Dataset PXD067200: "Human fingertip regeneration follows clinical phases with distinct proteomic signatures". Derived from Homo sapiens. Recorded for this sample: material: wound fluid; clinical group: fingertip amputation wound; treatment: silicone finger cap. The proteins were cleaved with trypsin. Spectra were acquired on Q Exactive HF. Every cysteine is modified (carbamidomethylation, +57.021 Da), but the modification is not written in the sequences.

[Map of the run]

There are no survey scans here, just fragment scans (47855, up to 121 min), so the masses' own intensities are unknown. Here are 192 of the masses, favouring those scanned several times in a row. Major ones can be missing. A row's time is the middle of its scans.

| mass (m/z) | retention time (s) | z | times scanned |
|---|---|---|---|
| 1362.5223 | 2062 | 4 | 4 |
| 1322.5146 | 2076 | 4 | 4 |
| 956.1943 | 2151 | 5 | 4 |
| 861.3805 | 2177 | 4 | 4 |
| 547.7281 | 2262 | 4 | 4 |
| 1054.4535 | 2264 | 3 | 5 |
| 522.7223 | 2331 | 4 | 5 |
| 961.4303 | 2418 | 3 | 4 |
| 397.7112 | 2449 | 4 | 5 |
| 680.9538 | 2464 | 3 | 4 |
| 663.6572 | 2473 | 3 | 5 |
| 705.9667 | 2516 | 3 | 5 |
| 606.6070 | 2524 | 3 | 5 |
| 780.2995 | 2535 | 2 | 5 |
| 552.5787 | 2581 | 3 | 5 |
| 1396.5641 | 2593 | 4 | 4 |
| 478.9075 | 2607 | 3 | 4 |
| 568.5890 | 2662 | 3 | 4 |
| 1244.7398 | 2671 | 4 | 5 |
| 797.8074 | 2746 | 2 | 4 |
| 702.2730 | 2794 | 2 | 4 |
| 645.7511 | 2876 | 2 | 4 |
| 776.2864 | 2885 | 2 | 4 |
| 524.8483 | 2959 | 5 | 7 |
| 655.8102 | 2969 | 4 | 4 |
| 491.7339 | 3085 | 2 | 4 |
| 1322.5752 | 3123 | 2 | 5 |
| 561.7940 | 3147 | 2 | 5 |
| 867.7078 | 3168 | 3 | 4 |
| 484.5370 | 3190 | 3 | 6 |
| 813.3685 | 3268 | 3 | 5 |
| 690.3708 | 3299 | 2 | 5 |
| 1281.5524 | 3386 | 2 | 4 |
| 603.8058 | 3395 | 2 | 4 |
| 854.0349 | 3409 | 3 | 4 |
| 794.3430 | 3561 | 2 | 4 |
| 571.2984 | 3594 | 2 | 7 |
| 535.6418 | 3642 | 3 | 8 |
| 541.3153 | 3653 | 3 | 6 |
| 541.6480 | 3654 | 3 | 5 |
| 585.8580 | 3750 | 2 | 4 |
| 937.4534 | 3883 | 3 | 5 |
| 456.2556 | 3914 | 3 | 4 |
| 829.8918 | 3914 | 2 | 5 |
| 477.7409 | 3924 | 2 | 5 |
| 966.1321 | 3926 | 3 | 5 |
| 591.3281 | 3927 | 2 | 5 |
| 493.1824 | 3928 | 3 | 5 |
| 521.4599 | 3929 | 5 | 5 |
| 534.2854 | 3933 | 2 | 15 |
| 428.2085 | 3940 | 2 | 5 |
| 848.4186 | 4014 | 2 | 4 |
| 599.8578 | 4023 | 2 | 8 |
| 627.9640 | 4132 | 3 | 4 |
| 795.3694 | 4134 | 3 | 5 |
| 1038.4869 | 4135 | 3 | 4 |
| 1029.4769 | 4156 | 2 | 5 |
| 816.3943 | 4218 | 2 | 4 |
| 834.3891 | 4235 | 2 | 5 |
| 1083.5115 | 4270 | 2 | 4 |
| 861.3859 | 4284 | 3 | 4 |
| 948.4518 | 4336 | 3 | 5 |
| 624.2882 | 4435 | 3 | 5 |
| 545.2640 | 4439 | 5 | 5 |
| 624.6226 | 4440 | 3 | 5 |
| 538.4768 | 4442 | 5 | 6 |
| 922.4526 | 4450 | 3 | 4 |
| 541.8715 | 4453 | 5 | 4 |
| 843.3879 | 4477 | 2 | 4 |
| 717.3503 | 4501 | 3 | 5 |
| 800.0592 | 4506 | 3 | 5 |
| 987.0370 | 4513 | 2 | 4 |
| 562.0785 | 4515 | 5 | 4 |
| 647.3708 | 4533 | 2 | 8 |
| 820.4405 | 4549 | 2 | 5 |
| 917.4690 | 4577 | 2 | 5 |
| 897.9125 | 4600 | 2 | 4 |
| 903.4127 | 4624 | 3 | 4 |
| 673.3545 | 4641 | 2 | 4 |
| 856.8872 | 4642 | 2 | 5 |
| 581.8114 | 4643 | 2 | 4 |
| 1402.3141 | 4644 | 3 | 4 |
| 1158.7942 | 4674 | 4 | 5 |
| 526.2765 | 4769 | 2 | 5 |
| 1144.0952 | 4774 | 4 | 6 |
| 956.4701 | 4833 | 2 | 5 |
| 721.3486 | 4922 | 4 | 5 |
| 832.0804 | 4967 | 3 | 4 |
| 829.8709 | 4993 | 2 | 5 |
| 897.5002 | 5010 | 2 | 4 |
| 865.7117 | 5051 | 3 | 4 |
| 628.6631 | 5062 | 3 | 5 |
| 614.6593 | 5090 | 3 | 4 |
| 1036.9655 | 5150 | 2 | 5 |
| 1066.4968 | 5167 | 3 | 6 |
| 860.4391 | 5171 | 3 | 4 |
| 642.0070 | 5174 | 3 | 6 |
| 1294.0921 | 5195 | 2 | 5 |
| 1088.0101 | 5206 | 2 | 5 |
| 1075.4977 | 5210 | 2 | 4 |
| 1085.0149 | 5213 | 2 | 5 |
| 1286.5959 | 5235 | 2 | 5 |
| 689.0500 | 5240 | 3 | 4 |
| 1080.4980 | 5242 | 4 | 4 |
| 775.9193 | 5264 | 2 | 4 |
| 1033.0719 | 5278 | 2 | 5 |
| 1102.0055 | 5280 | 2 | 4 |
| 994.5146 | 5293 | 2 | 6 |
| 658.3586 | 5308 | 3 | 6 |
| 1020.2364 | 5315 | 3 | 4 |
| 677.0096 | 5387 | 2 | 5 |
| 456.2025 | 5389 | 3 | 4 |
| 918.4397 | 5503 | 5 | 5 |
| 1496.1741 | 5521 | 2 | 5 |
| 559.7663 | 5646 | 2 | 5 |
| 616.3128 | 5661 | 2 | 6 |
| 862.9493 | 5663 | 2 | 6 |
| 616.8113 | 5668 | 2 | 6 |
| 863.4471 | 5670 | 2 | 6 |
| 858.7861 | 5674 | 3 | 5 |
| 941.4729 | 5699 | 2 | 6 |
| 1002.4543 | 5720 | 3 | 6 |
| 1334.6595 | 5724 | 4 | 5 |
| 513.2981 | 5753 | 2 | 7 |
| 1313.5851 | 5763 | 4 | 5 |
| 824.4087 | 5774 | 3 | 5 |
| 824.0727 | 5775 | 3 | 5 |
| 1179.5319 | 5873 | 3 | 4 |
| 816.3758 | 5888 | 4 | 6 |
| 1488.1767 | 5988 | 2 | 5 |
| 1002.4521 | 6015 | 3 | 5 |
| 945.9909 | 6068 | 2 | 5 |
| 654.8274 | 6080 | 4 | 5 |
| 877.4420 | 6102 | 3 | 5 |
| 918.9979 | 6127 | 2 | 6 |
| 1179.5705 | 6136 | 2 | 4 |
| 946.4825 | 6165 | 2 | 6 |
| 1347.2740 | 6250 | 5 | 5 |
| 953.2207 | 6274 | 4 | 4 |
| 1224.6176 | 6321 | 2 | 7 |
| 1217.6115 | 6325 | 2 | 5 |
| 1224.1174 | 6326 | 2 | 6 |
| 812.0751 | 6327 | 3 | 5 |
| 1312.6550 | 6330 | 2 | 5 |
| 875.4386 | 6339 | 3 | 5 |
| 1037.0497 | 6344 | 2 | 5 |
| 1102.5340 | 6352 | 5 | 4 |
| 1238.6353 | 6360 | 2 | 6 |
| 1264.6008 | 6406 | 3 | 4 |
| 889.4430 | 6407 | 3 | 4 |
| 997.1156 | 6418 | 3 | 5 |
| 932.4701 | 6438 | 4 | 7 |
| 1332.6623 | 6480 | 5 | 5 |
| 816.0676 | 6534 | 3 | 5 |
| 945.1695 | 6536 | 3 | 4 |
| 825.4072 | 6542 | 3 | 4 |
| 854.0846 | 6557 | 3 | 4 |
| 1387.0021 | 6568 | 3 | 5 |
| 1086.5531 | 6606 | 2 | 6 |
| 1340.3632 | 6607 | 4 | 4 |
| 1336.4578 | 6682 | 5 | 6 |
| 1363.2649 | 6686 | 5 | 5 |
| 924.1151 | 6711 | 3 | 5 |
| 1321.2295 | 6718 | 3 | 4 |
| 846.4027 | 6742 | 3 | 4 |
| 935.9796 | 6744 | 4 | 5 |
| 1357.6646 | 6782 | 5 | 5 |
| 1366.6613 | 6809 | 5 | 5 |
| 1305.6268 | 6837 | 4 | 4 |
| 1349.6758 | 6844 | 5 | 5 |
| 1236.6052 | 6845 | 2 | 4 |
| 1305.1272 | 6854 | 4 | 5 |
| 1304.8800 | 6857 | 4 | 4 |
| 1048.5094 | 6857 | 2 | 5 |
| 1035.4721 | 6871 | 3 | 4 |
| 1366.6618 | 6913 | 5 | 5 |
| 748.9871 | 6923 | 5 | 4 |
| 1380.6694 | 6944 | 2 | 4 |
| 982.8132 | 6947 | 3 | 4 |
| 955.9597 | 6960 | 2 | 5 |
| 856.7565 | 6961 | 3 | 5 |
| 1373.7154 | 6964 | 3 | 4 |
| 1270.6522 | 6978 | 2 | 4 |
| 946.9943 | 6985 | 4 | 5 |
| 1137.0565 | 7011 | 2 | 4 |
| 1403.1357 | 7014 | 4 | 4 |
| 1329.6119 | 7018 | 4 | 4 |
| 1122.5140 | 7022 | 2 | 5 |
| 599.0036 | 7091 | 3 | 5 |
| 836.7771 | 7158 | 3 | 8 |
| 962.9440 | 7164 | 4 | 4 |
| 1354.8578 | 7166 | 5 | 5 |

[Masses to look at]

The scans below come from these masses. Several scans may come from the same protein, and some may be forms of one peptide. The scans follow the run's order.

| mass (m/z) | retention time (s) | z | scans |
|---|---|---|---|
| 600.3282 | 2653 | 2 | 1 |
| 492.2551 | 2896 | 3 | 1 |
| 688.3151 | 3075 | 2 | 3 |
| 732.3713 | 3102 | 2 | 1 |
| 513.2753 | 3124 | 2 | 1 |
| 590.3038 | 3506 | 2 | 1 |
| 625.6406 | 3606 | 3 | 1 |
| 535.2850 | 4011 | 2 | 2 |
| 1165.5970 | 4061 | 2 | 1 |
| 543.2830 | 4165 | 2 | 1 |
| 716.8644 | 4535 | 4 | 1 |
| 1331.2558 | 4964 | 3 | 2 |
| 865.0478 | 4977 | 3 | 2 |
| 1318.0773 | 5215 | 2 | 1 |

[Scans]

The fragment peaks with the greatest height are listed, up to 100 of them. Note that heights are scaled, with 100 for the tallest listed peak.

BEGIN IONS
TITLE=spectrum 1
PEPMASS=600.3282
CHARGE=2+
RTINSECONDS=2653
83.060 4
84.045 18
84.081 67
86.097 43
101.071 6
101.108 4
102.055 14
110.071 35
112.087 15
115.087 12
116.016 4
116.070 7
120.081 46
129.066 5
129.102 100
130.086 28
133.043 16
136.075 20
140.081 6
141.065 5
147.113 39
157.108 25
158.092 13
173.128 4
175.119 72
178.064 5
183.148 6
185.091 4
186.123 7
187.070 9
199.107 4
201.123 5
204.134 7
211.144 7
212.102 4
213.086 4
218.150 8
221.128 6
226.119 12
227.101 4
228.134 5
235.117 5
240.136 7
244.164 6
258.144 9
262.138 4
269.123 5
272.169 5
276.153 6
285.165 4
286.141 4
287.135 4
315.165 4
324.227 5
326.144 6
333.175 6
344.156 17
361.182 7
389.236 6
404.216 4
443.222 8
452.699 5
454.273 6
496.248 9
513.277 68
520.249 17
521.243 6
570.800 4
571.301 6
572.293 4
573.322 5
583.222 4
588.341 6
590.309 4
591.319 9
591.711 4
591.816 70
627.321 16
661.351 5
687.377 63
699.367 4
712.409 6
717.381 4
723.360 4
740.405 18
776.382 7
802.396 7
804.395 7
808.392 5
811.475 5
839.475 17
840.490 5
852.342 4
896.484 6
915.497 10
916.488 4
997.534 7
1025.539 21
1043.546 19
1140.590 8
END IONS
Interpreted peaks: 175.119 y1 +R, 361.182 y3 +GE, 687.377 y6 +NIV, 802.396 y7 +D, 915.497 y8 +L, 1043.546 y9 +Q, 285.165 b2 +RQ, 513.277 b4 +LD, 627.321 b5 +N, 740.405 b6 +I, 839.475 b7 +V, 896.484 b8 +G, 1025.539 b9 +E, 157.108 y1-18, 158.092 y1-17, 287.135 y2-17, 344.156 y3-17, 443.222 y4-17, 496.248 b4-17, 712.409 a6, 811.475 a7, 997.534 a9, 591.319 p-18^2+, 591.816 p-17^2+, 286.141 int VGE, 84.045 immonium E-18, 86.097 immonium L/I, 101.071 immonium Q, 102.055 immonium E, 112.087 immonium R-17
Shortlist:
1) RQLDNIVGER, probability 99%

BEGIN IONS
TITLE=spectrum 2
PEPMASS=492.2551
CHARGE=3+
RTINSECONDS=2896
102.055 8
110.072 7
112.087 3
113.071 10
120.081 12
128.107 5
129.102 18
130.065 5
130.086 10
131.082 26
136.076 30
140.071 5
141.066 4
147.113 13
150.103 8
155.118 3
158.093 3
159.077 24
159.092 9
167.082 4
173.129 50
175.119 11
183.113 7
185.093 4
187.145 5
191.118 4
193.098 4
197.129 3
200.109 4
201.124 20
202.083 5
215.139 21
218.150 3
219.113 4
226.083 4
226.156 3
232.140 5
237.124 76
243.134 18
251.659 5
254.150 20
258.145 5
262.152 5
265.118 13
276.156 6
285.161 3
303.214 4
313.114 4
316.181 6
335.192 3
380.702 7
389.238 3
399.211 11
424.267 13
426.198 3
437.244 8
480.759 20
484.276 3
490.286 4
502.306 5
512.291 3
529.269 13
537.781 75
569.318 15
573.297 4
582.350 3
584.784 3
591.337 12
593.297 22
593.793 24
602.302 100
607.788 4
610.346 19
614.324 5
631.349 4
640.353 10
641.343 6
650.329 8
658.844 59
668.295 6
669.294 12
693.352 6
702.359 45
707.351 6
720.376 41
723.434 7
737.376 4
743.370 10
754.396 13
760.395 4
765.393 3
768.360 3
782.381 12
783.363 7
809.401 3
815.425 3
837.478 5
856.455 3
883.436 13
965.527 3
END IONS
Interpreted peaks: none made
Shortlist: unidentified

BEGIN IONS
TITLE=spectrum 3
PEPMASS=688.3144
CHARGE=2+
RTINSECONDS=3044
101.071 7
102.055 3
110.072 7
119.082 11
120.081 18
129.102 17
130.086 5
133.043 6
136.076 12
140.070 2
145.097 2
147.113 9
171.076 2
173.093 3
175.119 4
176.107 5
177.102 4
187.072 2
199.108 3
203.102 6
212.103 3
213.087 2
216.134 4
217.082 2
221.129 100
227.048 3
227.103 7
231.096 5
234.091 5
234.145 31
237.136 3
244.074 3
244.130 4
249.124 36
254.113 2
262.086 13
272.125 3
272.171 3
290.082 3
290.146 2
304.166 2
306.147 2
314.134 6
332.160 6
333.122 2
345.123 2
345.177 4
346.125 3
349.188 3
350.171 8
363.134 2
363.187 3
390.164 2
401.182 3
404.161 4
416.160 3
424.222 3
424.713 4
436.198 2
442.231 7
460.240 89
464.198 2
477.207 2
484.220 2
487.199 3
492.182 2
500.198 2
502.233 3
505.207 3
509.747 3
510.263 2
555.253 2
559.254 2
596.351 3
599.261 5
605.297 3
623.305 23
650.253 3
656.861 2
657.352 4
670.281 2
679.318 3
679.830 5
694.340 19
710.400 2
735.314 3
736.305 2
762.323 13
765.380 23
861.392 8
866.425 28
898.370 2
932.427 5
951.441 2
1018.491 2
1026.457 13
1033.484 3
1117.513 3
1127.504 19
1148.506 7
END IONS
Interpreted peaks: 147.113 y1 +K, 234.145 y2 +S, 363.187 y3 +E, 460.240 y4 +P, 623.305 y5 +Y, 694.340 y6 +A, 765.380 y7 +A, 866.425 y8 +T, 1026.457 y9 +C, 1127.504 y10 +T, 249.124 b2 +TF, 350.171 b3 +T, 129.102 y1-18, 130.086 y1-17, 216.134 y2-18, 345.177 y3-18, 442.231 y4-18, 605.297 y5-18, 424.713 y8-18^2+, 555.253 y10-18^2+, 332.160 b3-18, 735.314 b7-18, 898.370 b8-18, 221.129 a2, 145.097 int TA-28, 173.093 int TA, 199.108 int PE-28, 217.082 int ES, 227.103 int PE, 234.091 int TC-28, 244.074 int TC-18, 244.130 int TAA, 262.086 int TC, 306.147 int AAY, 314.134 int PES, 333.122 int CTA, 345.123 int TCT-18, 363.134 int TCT, 390.164 int YPE, 404.161 int CTAA, 102.055 immonium E, 120.081 immonium F, 133.043 immonium C(cam), 136.076 immonium Y
Shortlist:
1) TFTCTAAYPESK, probability 99%

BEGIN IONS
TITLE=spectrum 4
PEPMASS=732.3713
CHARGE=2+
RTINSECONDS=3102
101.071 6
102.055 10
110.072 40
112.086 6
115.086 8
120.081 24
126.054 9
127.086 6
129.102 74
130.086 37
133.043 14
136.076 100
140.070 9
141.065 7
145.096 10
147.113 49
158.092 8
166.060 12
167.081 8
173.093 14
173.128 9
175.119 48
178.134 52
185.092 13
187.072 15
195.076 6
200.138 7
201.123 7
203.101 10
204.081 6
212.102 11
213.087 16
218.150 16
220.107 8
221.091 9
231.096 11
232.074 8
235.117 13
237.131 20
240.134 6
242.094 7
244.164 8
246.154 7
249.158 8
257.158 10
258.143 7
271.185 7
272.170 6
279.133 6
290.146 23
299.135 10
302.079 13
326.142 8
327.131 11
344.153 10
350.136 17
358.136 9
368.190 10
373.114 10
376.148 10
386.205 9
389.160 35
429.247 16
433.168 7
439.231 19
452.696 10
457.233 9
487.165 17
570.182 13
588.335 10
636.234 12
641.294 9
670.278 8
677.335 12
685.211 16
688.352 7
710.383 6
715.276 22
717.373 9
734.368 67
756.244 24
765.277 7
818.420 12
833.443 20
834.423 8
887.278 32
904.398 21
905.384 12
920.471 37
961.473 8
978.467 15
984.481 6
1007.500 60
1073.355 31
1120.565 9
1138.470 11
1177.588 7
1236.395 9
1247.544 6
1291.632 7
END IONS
Interpreted peaks: 147.113 y1 +K, 677.335 y7, 734.368 y8 +G, 833.443 y9 +V, 920.471 y10 +S, 1007.500 y11 +S, 1120.565 y12 +L, 1177.588 y13 +G, 1291.632 y15 +GG, 173.093 b2 +AT, 344.153 b5 +GGG, 457.233 b6 +L, 129.102 y1-18, 130.086 y1-17, 688.352 y16-17^2+, 212.102 b3-18, 326.142 b5-18, 439.231 b6-18, 145.096 a2, 429.247 a6, 240.134 int GLS-18, 258.143 int GLS
Shortlist:
1) ATGGGLSSVGGGSS(fo)TIK, probability 35%
2) ATGGGLSSVGGGS(fo)STIK, probability 35%
3) ATGGGLSSVGGGSST(fo)IK, probability 20%
The fragments leave the site open.

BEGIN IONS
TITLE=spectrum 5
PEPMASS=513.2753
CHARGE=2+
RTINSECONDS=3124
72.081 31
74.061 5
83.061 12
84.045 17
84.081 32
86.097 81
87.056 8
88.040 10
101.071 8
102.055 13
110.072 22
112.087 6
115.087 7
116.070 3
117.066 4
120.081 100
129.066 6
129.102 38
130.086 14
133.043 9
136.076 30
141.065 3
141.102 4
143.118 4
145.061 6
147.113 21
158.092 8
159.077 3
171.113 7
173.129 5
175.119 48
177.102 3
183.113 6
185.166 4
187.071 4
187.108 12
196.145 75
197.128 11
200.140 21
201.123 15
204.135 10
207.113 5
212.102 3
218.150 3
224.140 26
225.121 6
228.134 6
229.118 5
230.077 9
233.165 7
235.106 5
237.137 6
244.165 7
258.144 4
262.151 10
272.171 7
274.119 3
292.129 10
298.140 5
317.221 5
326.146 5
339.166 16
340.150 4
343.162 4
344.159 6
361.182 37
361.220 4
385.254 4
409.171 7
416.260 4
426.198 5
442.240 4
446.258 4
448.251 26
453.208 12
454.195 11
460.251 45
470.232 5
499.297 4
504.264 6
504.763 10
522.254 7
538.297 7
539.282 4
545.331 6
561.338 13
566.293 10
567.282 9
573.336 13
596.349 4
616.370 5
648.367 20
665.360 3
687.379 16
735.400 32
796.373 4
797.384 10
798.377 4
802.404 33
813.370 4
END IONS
Interpreted peaks: none made
Shortlist: none found

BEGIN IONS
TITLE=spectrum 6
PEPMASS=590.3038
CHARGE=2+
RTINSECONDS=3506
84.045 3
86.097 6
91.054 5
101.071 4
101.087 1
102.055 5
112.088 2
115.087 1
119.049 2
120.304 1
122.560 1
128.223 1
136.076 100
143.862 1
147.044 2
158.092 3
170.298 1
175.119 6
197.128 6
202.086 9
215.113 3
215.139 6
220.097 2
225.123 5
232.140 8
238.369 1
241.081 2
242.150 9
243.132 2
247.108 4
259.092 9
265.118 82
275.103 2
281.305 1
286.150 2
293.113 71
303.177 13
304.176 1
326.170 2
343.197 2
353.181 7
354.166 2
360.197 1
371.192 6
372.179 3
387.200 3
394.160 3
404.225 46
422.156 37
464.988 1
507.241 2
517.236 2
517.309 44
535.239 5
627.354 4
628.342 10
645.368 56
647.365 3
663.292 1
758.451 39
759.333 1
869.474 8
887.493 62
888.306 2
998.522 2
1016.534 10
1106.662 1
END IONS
Interpreted peaks: 175.119 y1 +R, 232.140 y2 +G, 303.177 y3 +A, 404.225 y4 +T, 517.309 y5 +I, 645.368 y6 +Q, 758.451 y7 +L, 887.493 y8 +E, 1016.534 y9 +E, 293.113 b2 +YE, 422.156 b3 +E, 535.239 b4 +L, 663.292 b5 +Q, 158.092 y1-17, 215.113 y2-17, 286.150 y3-17, 387.200 y4-17, 627.354 y6-18, 628.342 y6-17, 998.522 y9-18, 275.103 b2-18, 265.118 a2, 394.160 a3, 507.241 a4, 197.128 int IT-18, 215.139 int IT, 225.123 int EL-18, 241.081 int EE-18, 242.150 int LQ, 243.132 int EL, 259.092 int EE, 343.197 int QIT, 353.181 int ELQ-18, 354.166 int EEL-18, 371.192 int ELQ, 372.179 int EEL, 84.045 immonium E-18, 86.097 immonium L/I, 101.071 immonium Q, 102.055 immonium E, 112.088 immonium R-17, 136.076 immonium Y
Shortlist:
1) YEELQITAGR, probability 99%

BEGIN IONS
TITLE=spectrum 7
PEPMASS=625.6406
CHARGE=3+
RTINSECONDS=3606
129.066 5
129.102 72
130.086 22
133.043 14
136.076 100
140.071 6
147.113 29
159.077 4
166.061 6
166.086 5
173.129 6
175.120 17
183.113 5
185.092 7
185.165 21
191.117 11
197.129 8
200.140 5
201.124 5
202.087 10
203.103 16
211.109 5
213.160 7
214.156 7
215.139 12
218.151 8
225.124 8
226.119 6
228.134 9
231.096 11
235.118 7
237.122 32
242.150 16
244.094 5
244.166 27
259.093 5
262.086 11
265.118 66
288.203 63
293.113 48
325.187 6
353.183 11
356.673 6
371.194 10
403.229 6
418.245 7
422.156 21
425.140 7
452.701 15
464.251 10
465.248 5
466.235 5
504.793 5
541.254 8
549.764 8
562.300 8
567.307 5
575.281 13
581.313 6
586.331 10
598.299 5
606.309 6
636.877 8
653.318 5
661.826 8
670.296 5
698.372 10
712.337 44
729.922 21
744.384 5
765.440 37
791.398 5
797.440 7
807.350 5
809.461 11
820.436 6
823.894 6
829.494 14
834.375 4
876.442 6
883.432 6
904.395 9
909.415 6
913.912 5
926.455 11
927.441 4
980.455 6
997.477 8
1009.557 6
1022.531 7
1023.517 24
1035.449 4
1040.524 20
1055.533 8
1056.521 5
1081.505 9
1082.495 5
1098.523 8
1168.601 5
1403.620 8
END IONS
Interpreted peaks: 175.120 y1 +R, 288.203 y2 +L, 403.229 y3 +D, 575.281 y5 +GD, 712.337 y6 +H, 356.673 y6^2+, 791.398 y14^2+, 293.113 b2 +YE, 422.156 b3 +E, 661.826 y12-17^2+, 265.118 a2, 425.140 int HGDD, 136.076 immonium Y
Shortlist:
1) YEELQ(deam)ITAGRHGDDLR via the M+1 peak, probability 60%

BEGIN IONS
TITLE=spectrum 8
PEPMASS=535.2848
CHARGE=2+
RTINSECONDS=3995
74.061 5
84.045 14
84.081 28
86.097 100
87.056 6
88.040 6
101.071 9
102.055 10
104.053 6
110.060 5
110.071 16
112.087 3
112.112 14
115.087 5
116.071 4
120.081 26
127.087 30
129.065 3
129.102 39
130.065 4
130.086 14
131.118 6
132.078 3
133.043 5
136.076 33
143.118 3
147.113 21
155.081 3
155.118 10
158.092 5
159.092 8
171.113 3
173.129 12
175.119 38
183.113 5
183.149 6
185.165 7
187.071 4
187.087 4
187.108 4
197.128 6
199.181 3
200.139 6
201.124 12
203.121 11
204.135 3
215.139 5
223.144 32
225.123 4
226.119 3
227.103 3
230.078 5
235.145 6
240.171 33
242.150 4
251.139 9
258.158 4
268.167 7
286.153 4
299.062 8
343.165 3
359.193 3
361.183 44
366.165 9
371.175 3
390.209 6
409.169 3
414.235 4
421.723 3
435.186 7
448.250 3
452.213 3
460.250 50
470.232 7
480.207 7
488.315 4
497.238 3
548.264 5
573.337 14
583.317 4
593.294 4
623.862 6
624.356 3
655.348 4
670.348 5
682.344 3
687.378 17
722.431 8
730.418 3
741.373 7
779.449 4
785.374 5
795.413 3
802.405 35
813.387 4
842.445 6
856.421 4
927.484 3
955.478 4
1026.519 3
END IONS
Relative to scan 1, the neutral mass is about 130.09 Da lighter. The peaks in common include scan 1's y1, y3, y6 and y7. Moved by the same mass: that scan's b2 to 155.081 (b1 here), b5 to 497.238 (b4 here).
Interpreted peaks: 175.119 y1 +R, 361.183 y3 +GE, 460.250 y4 +V, 573.337 y5 +I, 687.378 y6 +N, 802.405 y7 +D, 155.081 b1 +(+26)-Q, 268.167 b2 +L, 497.238 b4 +DN, 158.092 y1-17, 286.153 y2-18, 670.348 y6-17, 785.374 y7-17, 251.139 b2-17, 366.165 b3-17, 480.207 b4-17, 593.294 b5-17, 127.087 a1, 240.171 a2, 187.071 int GE, 230.078 int DN, 84.045 immonium E-18, 86.097 immonium L/I, 87.056 immonium N, 88.040 immonium D, 101.071 immonium Q, 102.055 immonium E, 112.087 immonium R-17
Shortlist:
1) (+26)-QLDNIVGER, probability 75%

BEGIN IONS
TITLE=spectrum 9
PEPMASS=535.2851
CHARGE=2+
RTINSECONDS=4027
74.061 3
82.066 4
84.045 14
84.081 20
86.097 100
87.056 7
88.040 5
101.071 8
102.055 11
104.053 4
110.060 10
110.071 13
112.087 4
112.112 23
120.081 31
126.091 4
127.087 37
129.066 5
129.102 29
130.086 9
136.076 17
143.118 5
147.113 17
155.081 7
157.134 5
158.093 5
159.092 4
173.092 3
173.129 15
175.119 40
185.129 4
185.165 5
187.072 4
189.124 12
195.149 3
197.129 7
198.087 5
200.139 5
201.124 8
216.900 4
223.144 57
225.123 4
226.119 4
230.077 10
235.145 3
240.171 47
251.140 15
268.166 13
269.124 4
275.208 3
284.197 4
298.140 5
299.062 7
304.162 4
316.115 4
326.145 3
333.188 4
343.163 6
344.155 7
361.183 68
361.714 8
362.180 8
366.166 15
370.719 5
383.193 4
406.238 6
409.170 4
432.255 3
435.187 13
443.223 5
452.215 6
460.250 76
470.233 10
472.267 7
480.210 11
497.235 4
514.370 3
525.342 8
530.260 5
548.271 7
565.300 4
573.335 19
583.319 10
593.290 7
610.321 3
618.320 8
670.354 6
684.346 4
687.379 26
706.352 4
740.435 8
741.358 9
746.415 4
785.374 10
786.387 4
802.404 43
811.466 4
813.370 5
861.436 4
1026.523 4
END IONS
Against scan 1, the neutral mass is about 130.09 Da lighter. Shared peaks include scan 1's y1, y3, y6 and y7. Shifted by that mass: scan 1's b2 to 155.081 (b1 here), b4 to 383.193 (b3 here), b5 to 497.235 (b4 here), b6 to 610.321 (b5 here).
Interpreted peaks: 175.119 y1 +R, 304.162 y2 +E, 361.183 y3 +G, 460.250 y4 +V, 573.335 y5 +I, 687.379 y6 +N, 802.404 y7 +D, 155.081 b1 +(+26)-Q, 268.166 b2 +L, 383.193 b3 +D, 497.235 b4 +N, 610.321 b5 +I, 158.093 y1-17, 344.155 y3-17, 443.223 y4-17, 670.354 y6-17, 785.374 y7-17, 251.140 b2-17, 366.166 b3-17, 480.210 b4-17, 593.290 b5-17, 127.087 a1, 240.171 a2, 187.072 int GE, 230.077 int DN, 343.163 int LDN, 84.045 immonium E-18, 86.097 immonium L/I, 87.056 immonium N, 88.040 immonium D, 101.071 immonium Q, 102.055 immonium E, 112.087 immonium R-17
Shortlist:
1) (+26)-QLDNIVGER, probability 85%

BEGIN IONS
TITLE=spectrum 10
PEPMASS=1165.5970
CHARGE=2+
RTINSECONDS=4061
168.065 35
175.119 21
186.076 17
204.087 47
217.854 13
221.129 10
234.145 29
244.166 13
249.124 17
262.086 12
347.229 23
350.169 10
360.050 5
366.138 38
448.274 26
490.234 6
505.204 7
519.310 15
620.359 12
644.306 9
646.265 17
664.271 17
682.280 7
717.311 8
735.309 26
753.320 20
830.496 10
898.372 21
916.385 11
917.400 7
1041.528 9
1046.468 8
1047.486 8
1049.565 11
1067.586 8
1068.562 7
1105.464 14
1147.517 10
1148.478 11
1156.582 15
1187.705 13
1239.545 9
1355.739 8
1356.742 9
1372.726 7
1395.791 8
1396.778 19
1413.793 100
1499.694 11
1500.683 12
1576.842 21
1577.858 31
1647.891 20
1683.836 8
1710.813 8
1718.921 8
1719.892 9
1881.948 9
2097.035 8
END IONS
Against scan 3, this peptide measures about 954.57 Da heavier. Recurring here: that scan's b2, b3 and y2. Moved by the same mass: scan 3's y5 to 1577.858 (y14 here).
Interpreted peaks: 234.145 y2 +SK, 347.229 y3 +L, 448.274 y4 +T, 519.310 y5 +A, 620.359 y6 +T, 830.496 y8 +PL, 1577.858 y14, 1041.528 y19^2+, 249.124 b2 +TF, 350.169 b3 +T, 682.280 b6 +CTA, 753.320 b7 +A, 916.385 b8 +Y, 1500.683 b13, 1710.813 b15 +PL, 2097.035 b19, 1396.778 y13-18, 664.271 b6-18, 735.309 b7-18, 898.372 b8-18, 221.129 a2, 1156.582 p-18^2+
Shortlist:
1) TFTCTAAYPESK(me3)TPLTATLSK, probability 85%

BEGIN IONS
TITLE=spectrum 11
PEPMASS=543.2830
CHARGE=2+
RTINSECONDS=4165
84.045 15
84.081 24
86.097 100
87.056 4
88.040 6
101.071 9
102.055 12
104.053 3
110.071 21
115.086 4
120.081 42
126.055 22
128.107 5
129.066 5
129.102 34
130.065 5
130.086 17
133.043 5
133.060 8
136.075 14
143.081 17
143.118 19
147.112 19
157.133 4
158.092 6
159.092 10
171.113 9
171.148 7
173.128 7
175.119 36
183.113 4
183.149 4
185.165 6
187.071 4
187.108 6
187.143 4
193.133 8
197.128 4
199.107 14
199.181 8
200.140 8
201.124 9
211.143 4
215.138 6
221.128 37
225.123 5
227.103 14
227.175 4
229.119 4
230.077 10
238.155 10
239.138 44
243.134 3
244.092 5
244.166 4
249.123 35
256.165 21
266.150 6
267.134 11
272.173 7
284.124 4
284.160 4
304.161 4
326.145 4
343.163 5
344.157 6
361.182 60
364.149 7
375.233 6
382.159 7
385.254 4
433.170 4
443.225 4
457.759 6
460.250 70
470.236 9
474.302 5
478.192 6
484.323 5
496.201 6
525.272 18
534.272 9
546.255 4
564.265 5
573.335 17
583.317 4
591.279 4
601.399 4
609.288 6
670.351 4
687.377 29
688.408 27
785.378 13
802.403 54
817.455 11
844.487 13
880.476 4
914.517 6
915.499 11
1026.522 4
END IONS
Compared with scan 9, this peptide measures about 16.00 Da heavier. Shared peaks include scan 9's y1, y2, y3, y4, y5, y6 and y7. Shifted by that mass: that scan's b2 to 284.160.
Interpreted peaks: 175.119 y1 +R, 304.161 y2 +E, 361.182 y3 +G, 460.250 y4 +V, 573.335 y5 +I, 687.377 y6 +N, 802.403 y7 +D, 284.160 b2 +(ac)-QL, 158.092 y1-17, 344.157 y3-17, 443.225 y4-17, 670.351 y6-17, 785.378 y7-17, 266.150 b2-18, 267.134 b2-17, 382.159 b3-17, 496.201 b4-17, 609.288 b5-17, 143.081 a1, 256.165 a2, 534.272 p-18^2+, 343.163 int LDN, 84.045 immonium E-18, 86.097 immonium L/I, 87.056 immonium N, 88.040 immonium D, 101.071 immonium Q, 102.055 immonium E
Shortlist:
1) (ac)-QLDNIVGER, probability 60%

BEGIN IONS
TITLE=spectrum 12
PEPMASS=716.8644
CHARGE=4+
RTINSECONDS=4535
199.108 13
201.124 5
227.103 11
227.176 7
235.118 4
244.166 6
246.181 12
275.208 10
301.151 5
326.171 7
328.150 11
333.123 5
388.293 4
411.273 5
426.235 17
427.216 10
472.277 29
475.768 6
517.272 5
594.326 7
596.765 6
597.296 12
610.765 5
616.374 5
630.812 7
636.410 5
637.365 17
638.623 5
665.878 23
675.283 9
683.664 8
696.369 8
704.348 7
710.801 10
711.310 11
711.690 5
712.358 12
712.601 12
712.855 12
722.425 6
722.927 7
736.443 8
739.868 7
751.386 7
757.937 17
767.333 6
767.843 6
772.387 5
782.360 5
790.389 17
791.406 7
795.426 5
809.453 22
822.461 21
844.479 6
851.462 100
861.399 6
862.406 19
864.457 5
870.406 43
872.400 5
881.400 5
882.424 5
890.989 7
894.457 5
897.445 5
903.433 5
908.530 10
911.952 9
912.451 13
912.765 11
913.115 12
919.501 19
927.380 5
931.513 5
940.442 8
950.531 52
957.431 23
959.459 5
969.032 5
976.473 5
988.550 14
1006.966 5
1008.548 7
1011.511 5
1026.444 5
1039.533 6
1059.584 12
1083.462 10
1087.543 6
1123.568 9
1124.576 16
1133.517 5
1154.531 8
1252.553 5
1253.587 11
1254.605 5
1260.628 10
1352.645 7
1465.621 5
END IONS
Interpreted peaks: none made
Shortlist: unassigned

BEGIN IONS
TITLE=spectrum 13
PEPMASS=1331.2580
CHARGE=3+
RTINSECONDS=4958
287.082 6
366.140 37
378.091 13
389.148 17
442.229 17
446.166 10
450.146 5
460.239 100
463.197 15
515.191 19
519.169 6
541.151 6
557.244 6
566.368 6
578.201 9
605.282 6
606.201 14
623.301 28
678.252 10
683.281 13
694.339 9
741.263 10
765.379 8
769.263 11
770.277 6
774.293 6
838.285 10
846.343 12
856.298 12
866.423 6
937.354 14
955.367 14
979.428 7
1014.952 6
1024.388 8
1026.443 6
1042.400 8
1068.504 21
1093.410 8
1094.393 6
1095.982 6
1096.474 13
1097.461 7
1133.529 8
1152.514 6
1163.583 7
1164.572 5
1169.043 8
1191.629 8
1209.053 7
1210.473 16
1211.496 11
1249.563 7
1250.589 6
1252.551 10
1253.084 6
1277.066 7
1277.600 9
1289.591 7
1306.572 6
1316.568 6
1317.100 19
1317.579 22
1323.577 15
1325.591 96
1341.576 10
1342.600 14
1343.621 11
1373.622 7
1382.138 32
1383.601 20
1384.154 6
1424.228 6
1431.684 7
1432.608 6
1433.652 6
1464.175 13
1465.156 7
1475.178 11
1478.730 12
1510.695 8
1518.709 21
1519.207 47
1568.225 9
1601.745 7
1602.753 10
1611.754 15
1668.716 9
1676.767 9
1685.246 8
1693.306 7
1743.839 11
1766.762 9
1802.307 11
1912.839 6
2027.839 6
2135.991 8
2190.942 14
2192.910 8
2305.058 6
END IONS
Interpreted peaks: 460.239 y4, 623.301 y5 +Y, 694.339 y6 +A, 765.379 y7 +A, 866.423 y8 +T, 1026.443 y9 +C, 1602.753 y14, 1133.529 y19^2+, 1169.043 y20^2+ +A, 1519.207 y27^2+, 1802.307 y32^2+, 389.148 b3 +DLC, 446.166 b4 +G, 606.201 b5 +C, 769.263 b6 +Y, 856.298 b7 +S, 955.367 b8 +V, 1042.400 b9 +S, 1341.576 b12 +SVL, 1685.246 b30^2+, 1766.762 b31^2+ +Y, 442.229 y4-18, 605.282 y5-18, 1317.100 y23-18^2+, 1317.579 y23-17^2+, 1373.622 y24-18^2+, 1510.695 y27-17^2+, 838.285 b7-18, 937.354 b8-18, 1024.388 b9-18, 1210.473 b11-18, 1323.577 b12-18, 1325.591 p-17^3+, 378.091 int CGC, 515.191 int PGCAE, 541.151 int CGCY
Shortlist:
1) DLCGCYSVSSVLPGCAEPWNHGK(ac)TFTCTAAYPESK, probability 30%

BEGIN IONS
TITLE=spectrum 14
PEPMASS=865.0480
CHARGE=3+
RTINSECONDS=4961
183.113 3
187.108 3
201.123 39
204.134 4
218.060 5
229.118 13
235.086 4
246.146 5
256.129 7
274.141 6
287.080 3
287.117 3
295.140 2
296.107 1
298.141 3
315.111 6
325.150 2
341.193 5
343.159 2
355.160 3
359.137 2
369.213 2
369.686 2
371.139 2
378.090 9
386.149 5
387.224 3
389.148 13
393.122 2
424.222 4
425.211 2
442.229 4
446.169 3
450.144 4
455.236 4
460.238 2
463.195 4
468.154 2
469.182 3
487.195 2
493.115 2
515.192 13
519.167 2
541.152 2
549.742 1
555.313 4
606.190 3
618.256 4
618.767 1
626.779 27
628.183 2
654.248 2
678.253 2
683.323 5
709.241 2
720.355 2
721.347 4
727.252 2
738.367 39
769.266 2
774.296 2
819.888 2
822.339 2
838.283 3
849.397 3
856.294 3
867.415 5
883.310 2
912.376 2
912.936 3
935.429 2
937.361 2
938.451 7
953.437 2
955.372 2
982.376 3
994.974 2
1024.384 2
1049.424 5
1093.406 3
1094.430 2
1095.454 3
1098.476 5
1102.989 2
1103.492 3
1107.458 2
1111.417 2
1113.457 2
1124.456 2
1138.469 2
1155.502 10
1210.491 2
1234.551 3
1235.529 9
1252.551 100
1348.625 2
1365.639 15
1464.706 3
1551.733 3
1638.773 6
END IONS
Interpreted peaks: 204.134 y2 +GK, 341.193 y3 +H, 455.236 y4 +N, 738.367 y6 +PW, 369.686 y6^2+, 867.415 y7 +E, 938.451 y8 +A, 1098.476 y9 +C, 549.742 y9^2+, 1155.502 y10 +G, 1252.551 y11 +P, 626.779 y11^2+, 1365.639 y12 +L, 683.323 y12^2+, 1464.706 y13 +V, 1551.733 y14 +S, 1638.773 y15 +S, 819.888 y15^2+, 912.936 y17^2+ +SV, 1102.989 y20^2+ +GCY, 229.118 b2 +DL, 389.148 b3 +C, 446.169 b4 +G, 769.266 b6 +CY, 856.294 b7 +S, 955.372 b8 +V, 187.108 y2-17, 721.347 y6-17, 849.397 y7-18, 1138.469 y10-17, 1234.551 y11-18, 1235.529 y11-17, 1348.625 y12-17, 371.139 b3-18, 838.283 b7-18, 937.361 b8-18, 1024.384 b9-18, 1111.417 b10-18, 1210.491 b11-18, 201.123 a2, 218.060 int CG, 256.129 int SVS-18, 274.141 int SVS, 298.141 int AEP, 315.111 int PGC, 378.090 int CGC, 386.149 int PGCA, 387.224 int SSVL, 468.154 int GCYS, 515.192 int PGCAE, 541.152 int CGCY, 1103.492 y20^2+ isotope
Shortlist:
1) DLCGCYSVSSVLPGCAEPWNHGK, probability 99%

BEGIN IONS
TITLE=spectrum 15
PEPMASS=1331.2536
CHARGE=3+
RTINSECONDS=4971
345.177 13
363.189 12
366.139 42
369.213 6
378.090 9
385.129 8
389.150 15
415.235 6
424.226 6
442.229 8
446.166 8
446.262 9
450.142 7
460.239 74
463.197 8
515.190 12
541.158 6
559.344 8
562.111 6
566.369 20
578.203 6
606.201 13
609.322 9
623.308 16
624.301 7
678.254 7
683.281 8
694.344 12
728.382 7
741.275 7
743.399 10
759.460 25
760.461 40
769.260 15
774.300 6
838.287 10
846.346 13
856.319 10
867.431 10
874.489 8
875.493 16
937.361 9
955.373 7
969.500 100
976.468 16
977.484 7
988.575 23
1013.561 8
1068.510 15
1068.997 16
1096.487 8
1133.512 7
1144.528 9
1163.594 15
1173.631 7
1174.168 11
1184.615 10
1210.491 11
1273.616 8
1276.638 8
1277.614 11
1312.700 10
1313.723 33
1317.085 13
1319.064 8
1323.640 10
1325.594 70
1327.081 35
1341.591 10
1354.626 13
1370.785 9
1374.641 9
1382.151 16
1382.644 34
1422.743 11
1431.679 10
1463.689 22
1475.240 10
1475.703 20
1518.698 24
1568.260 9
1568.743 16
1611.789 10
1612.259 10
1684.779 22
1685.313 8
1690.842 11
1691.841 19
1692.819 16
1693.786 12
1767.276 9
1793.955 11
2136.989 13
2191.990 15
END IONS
Interpreted peaks: 363.189 y3 +ESK, 460.239 y4 +P, 623.308 y5 +Y, 694.344 y6 +A, 2136.989 y18, 1068.997 y18^2+, 1133.512 y19^2+ +E, 1382.644 y24^2+, 1475.703 y26^2+ +SV, 1568.743 y28^2+ +VS, 1612.259 y29^2+ +S, 1693.786 y30^2+ +Y, 389.150 b3 +DLC, 446.166 b4 +G, 606.201 b5 +C, 769.260 b6 +Y, 955.373 b8 +SV, 1341.591 b12, 345.177 y3-18, 442.229 y4-18, 1317.085 y23-18^2+, 1684.779 y30-18^2+, 838.287 b7-18, 937.361 b8-18, 1210.491 b11-18, 741.275 a6, 1325.594 p-17^3+, 378.090 int CGC, 541.158 int CGCY
Shortlist:
1) DLCGCYSVSSVLPGCAEPWNHGK(ac)TFTCTAAYPESK, probability 35%

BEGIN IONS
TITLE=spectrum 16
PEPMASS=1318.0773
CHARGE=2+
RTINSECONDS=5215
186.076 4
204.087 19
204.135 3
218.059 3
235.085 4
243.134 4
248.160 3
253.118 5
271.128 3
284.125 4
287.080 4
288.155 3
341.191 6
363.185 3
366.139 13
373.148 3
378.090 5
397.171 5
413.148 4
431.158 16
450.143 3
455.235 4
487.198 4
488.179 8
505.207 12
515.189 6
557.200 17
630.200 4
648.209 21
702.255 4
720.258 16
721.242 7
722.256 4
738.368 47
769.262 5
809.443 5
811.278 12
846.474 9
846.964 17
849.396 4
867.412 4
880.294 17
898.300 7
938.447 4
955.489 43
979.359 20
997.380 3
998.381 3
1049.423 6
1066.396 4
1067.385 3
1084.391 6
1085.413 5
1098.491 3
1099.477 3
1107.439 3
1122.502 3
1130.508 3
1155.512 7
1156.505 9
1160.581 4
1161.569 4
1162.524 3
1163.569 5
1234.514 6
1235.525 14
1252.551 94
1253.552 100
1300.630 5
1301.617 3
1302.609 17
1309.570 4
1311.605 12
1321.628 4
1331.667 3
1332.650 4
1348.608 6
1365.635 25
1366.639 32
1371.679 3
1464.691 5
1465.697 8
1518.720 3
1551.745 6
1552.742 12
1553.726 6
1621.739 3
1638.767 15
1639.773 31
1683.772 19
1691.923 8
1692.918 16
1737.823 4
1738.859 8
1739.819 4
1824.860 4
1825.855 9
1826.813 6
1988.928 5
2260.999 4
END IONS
Against scan 14, the neutral mass is about 42.02 Da heavier. Recurring here: scan 14's y8, y9, y10, y11, y12, y13, y14 and y15. Shifted by that mass: that scan's b2 to 271.128, b3 to 431.158, b4 to 488.179, b6 to 811.278, b7 to 898.300.
Interpreted peaks: 204.135 y2 +GK, 341.191 y3 +H, 455.235 y4 +N, 738.368 y6 +PW, 867.412 y7 +E, 938.447 y8 +A, 1098.491 y9 +C, 1155.512 y10 +G, 1252.551 y11 +P, 1365.635 y12 +L, 1464.691 y13 +V, 1551.745 y14 +S, 1638.767 y15 +S, 1737.823 y16 +V, 1824.860 y17 +S, 271.128 b2 +(ac)-DL, 431.158 b3 +C, 488.179 b4 +G, 648.209 b5 +C, 811.278 b6 +Y, 898.300 b7 +S, 997.380 b8 +V, 1084.391 b9 +S, 849.396 y7-18, 1235.525 y11-17, 1348.608 y12-17, 1621.739 y15-17, 253.118 b2-18, 413.148 b3-18, 630.200 b5-18, 880.294 b7-18, 979.359 b8-18, 1066.396 b9-18, 243.134 a2, 1309.570 p-17^2+, 378.090 int CGC, 515.189 int PGCAE, 998.381 b8 isotope, 1156.505 y10 isotope, 1253.552 y11 isotope, 1366.639 y12 isotope, 1465.697 y13 isotope, 1825.855 y17 isotope
Shortlist:
1) (ac)-DLCGCYSVSSVLPGCAEPWNHGK, probability 85%

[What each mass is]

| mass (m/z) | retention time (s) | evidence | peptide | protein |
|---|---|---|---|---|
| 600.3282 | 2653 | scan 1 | RQLDNIVGER | KRT6B (or a close relative) |
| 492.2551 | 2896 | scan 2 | unknown | - |
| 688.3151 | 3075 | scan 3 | TFTCTAAYPESK | IGHA1 |
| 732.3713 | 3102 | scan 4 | ATGGGLSSVGGGSS(fo)TIK (site uncertain) | KRT6B (or a close relative) |
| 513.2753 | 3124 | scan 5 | unknown | - |
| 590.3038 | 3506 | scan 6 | YEELQITAGR | KRT6B (or a close relative) |
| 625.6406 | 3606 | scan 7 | YEELQ(deam)ITAGRHGDDLR via the M+1 peak (uncertain) | KRT6B (or a close relative), if the peptide is right |
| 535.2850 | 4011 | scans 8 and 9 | (+26)-QLDNIVGER | KRT6B (or a close relative) |
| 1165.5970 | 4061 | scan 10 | TFTCTAAYPESK(me3)TPLTATLSK | IGHA1 |
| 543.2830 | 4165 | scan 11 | (ac)-QLDNIVGER (uncertain) | KRT6B (or a close relative), if the peptide is right |
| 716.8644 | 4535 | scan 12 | unknown | - |
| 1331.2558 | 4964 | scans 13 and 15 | DLCGCYSVSSVLPGCAEPWNHGK(ac)TFTCTAAYPESK (only a guess) | IGHA1, if the peptide is right |
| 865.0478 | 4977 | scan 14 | DLCGCYSVSSVLPGCAEPWNHGK | IGHA1 |
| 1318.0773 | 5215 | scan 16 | (ac)-DLCGCYSVSSVLPGCAEPWNHGK | IGHA1 |

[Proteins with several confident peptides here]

- Scans 1, 4, 6 and 9: 4 peptides of Keratin, type II cytoskeletal 6B (KRT6B, P04259). These scans cover residues 223-232, 360-369 and 534-550 of its 564 residues. 1 of the peptides could also come from a close relative. Scans 7, 8 and 11 may belong here too.
- Scans 3, 10, 14 and 16: 3 peptides of Immunoglobulin heavy constant alpha 1 (IGHA1, P01876). These scans cover residues 178-221 of its 398 residues. Scans 13 and 15 may belong here too.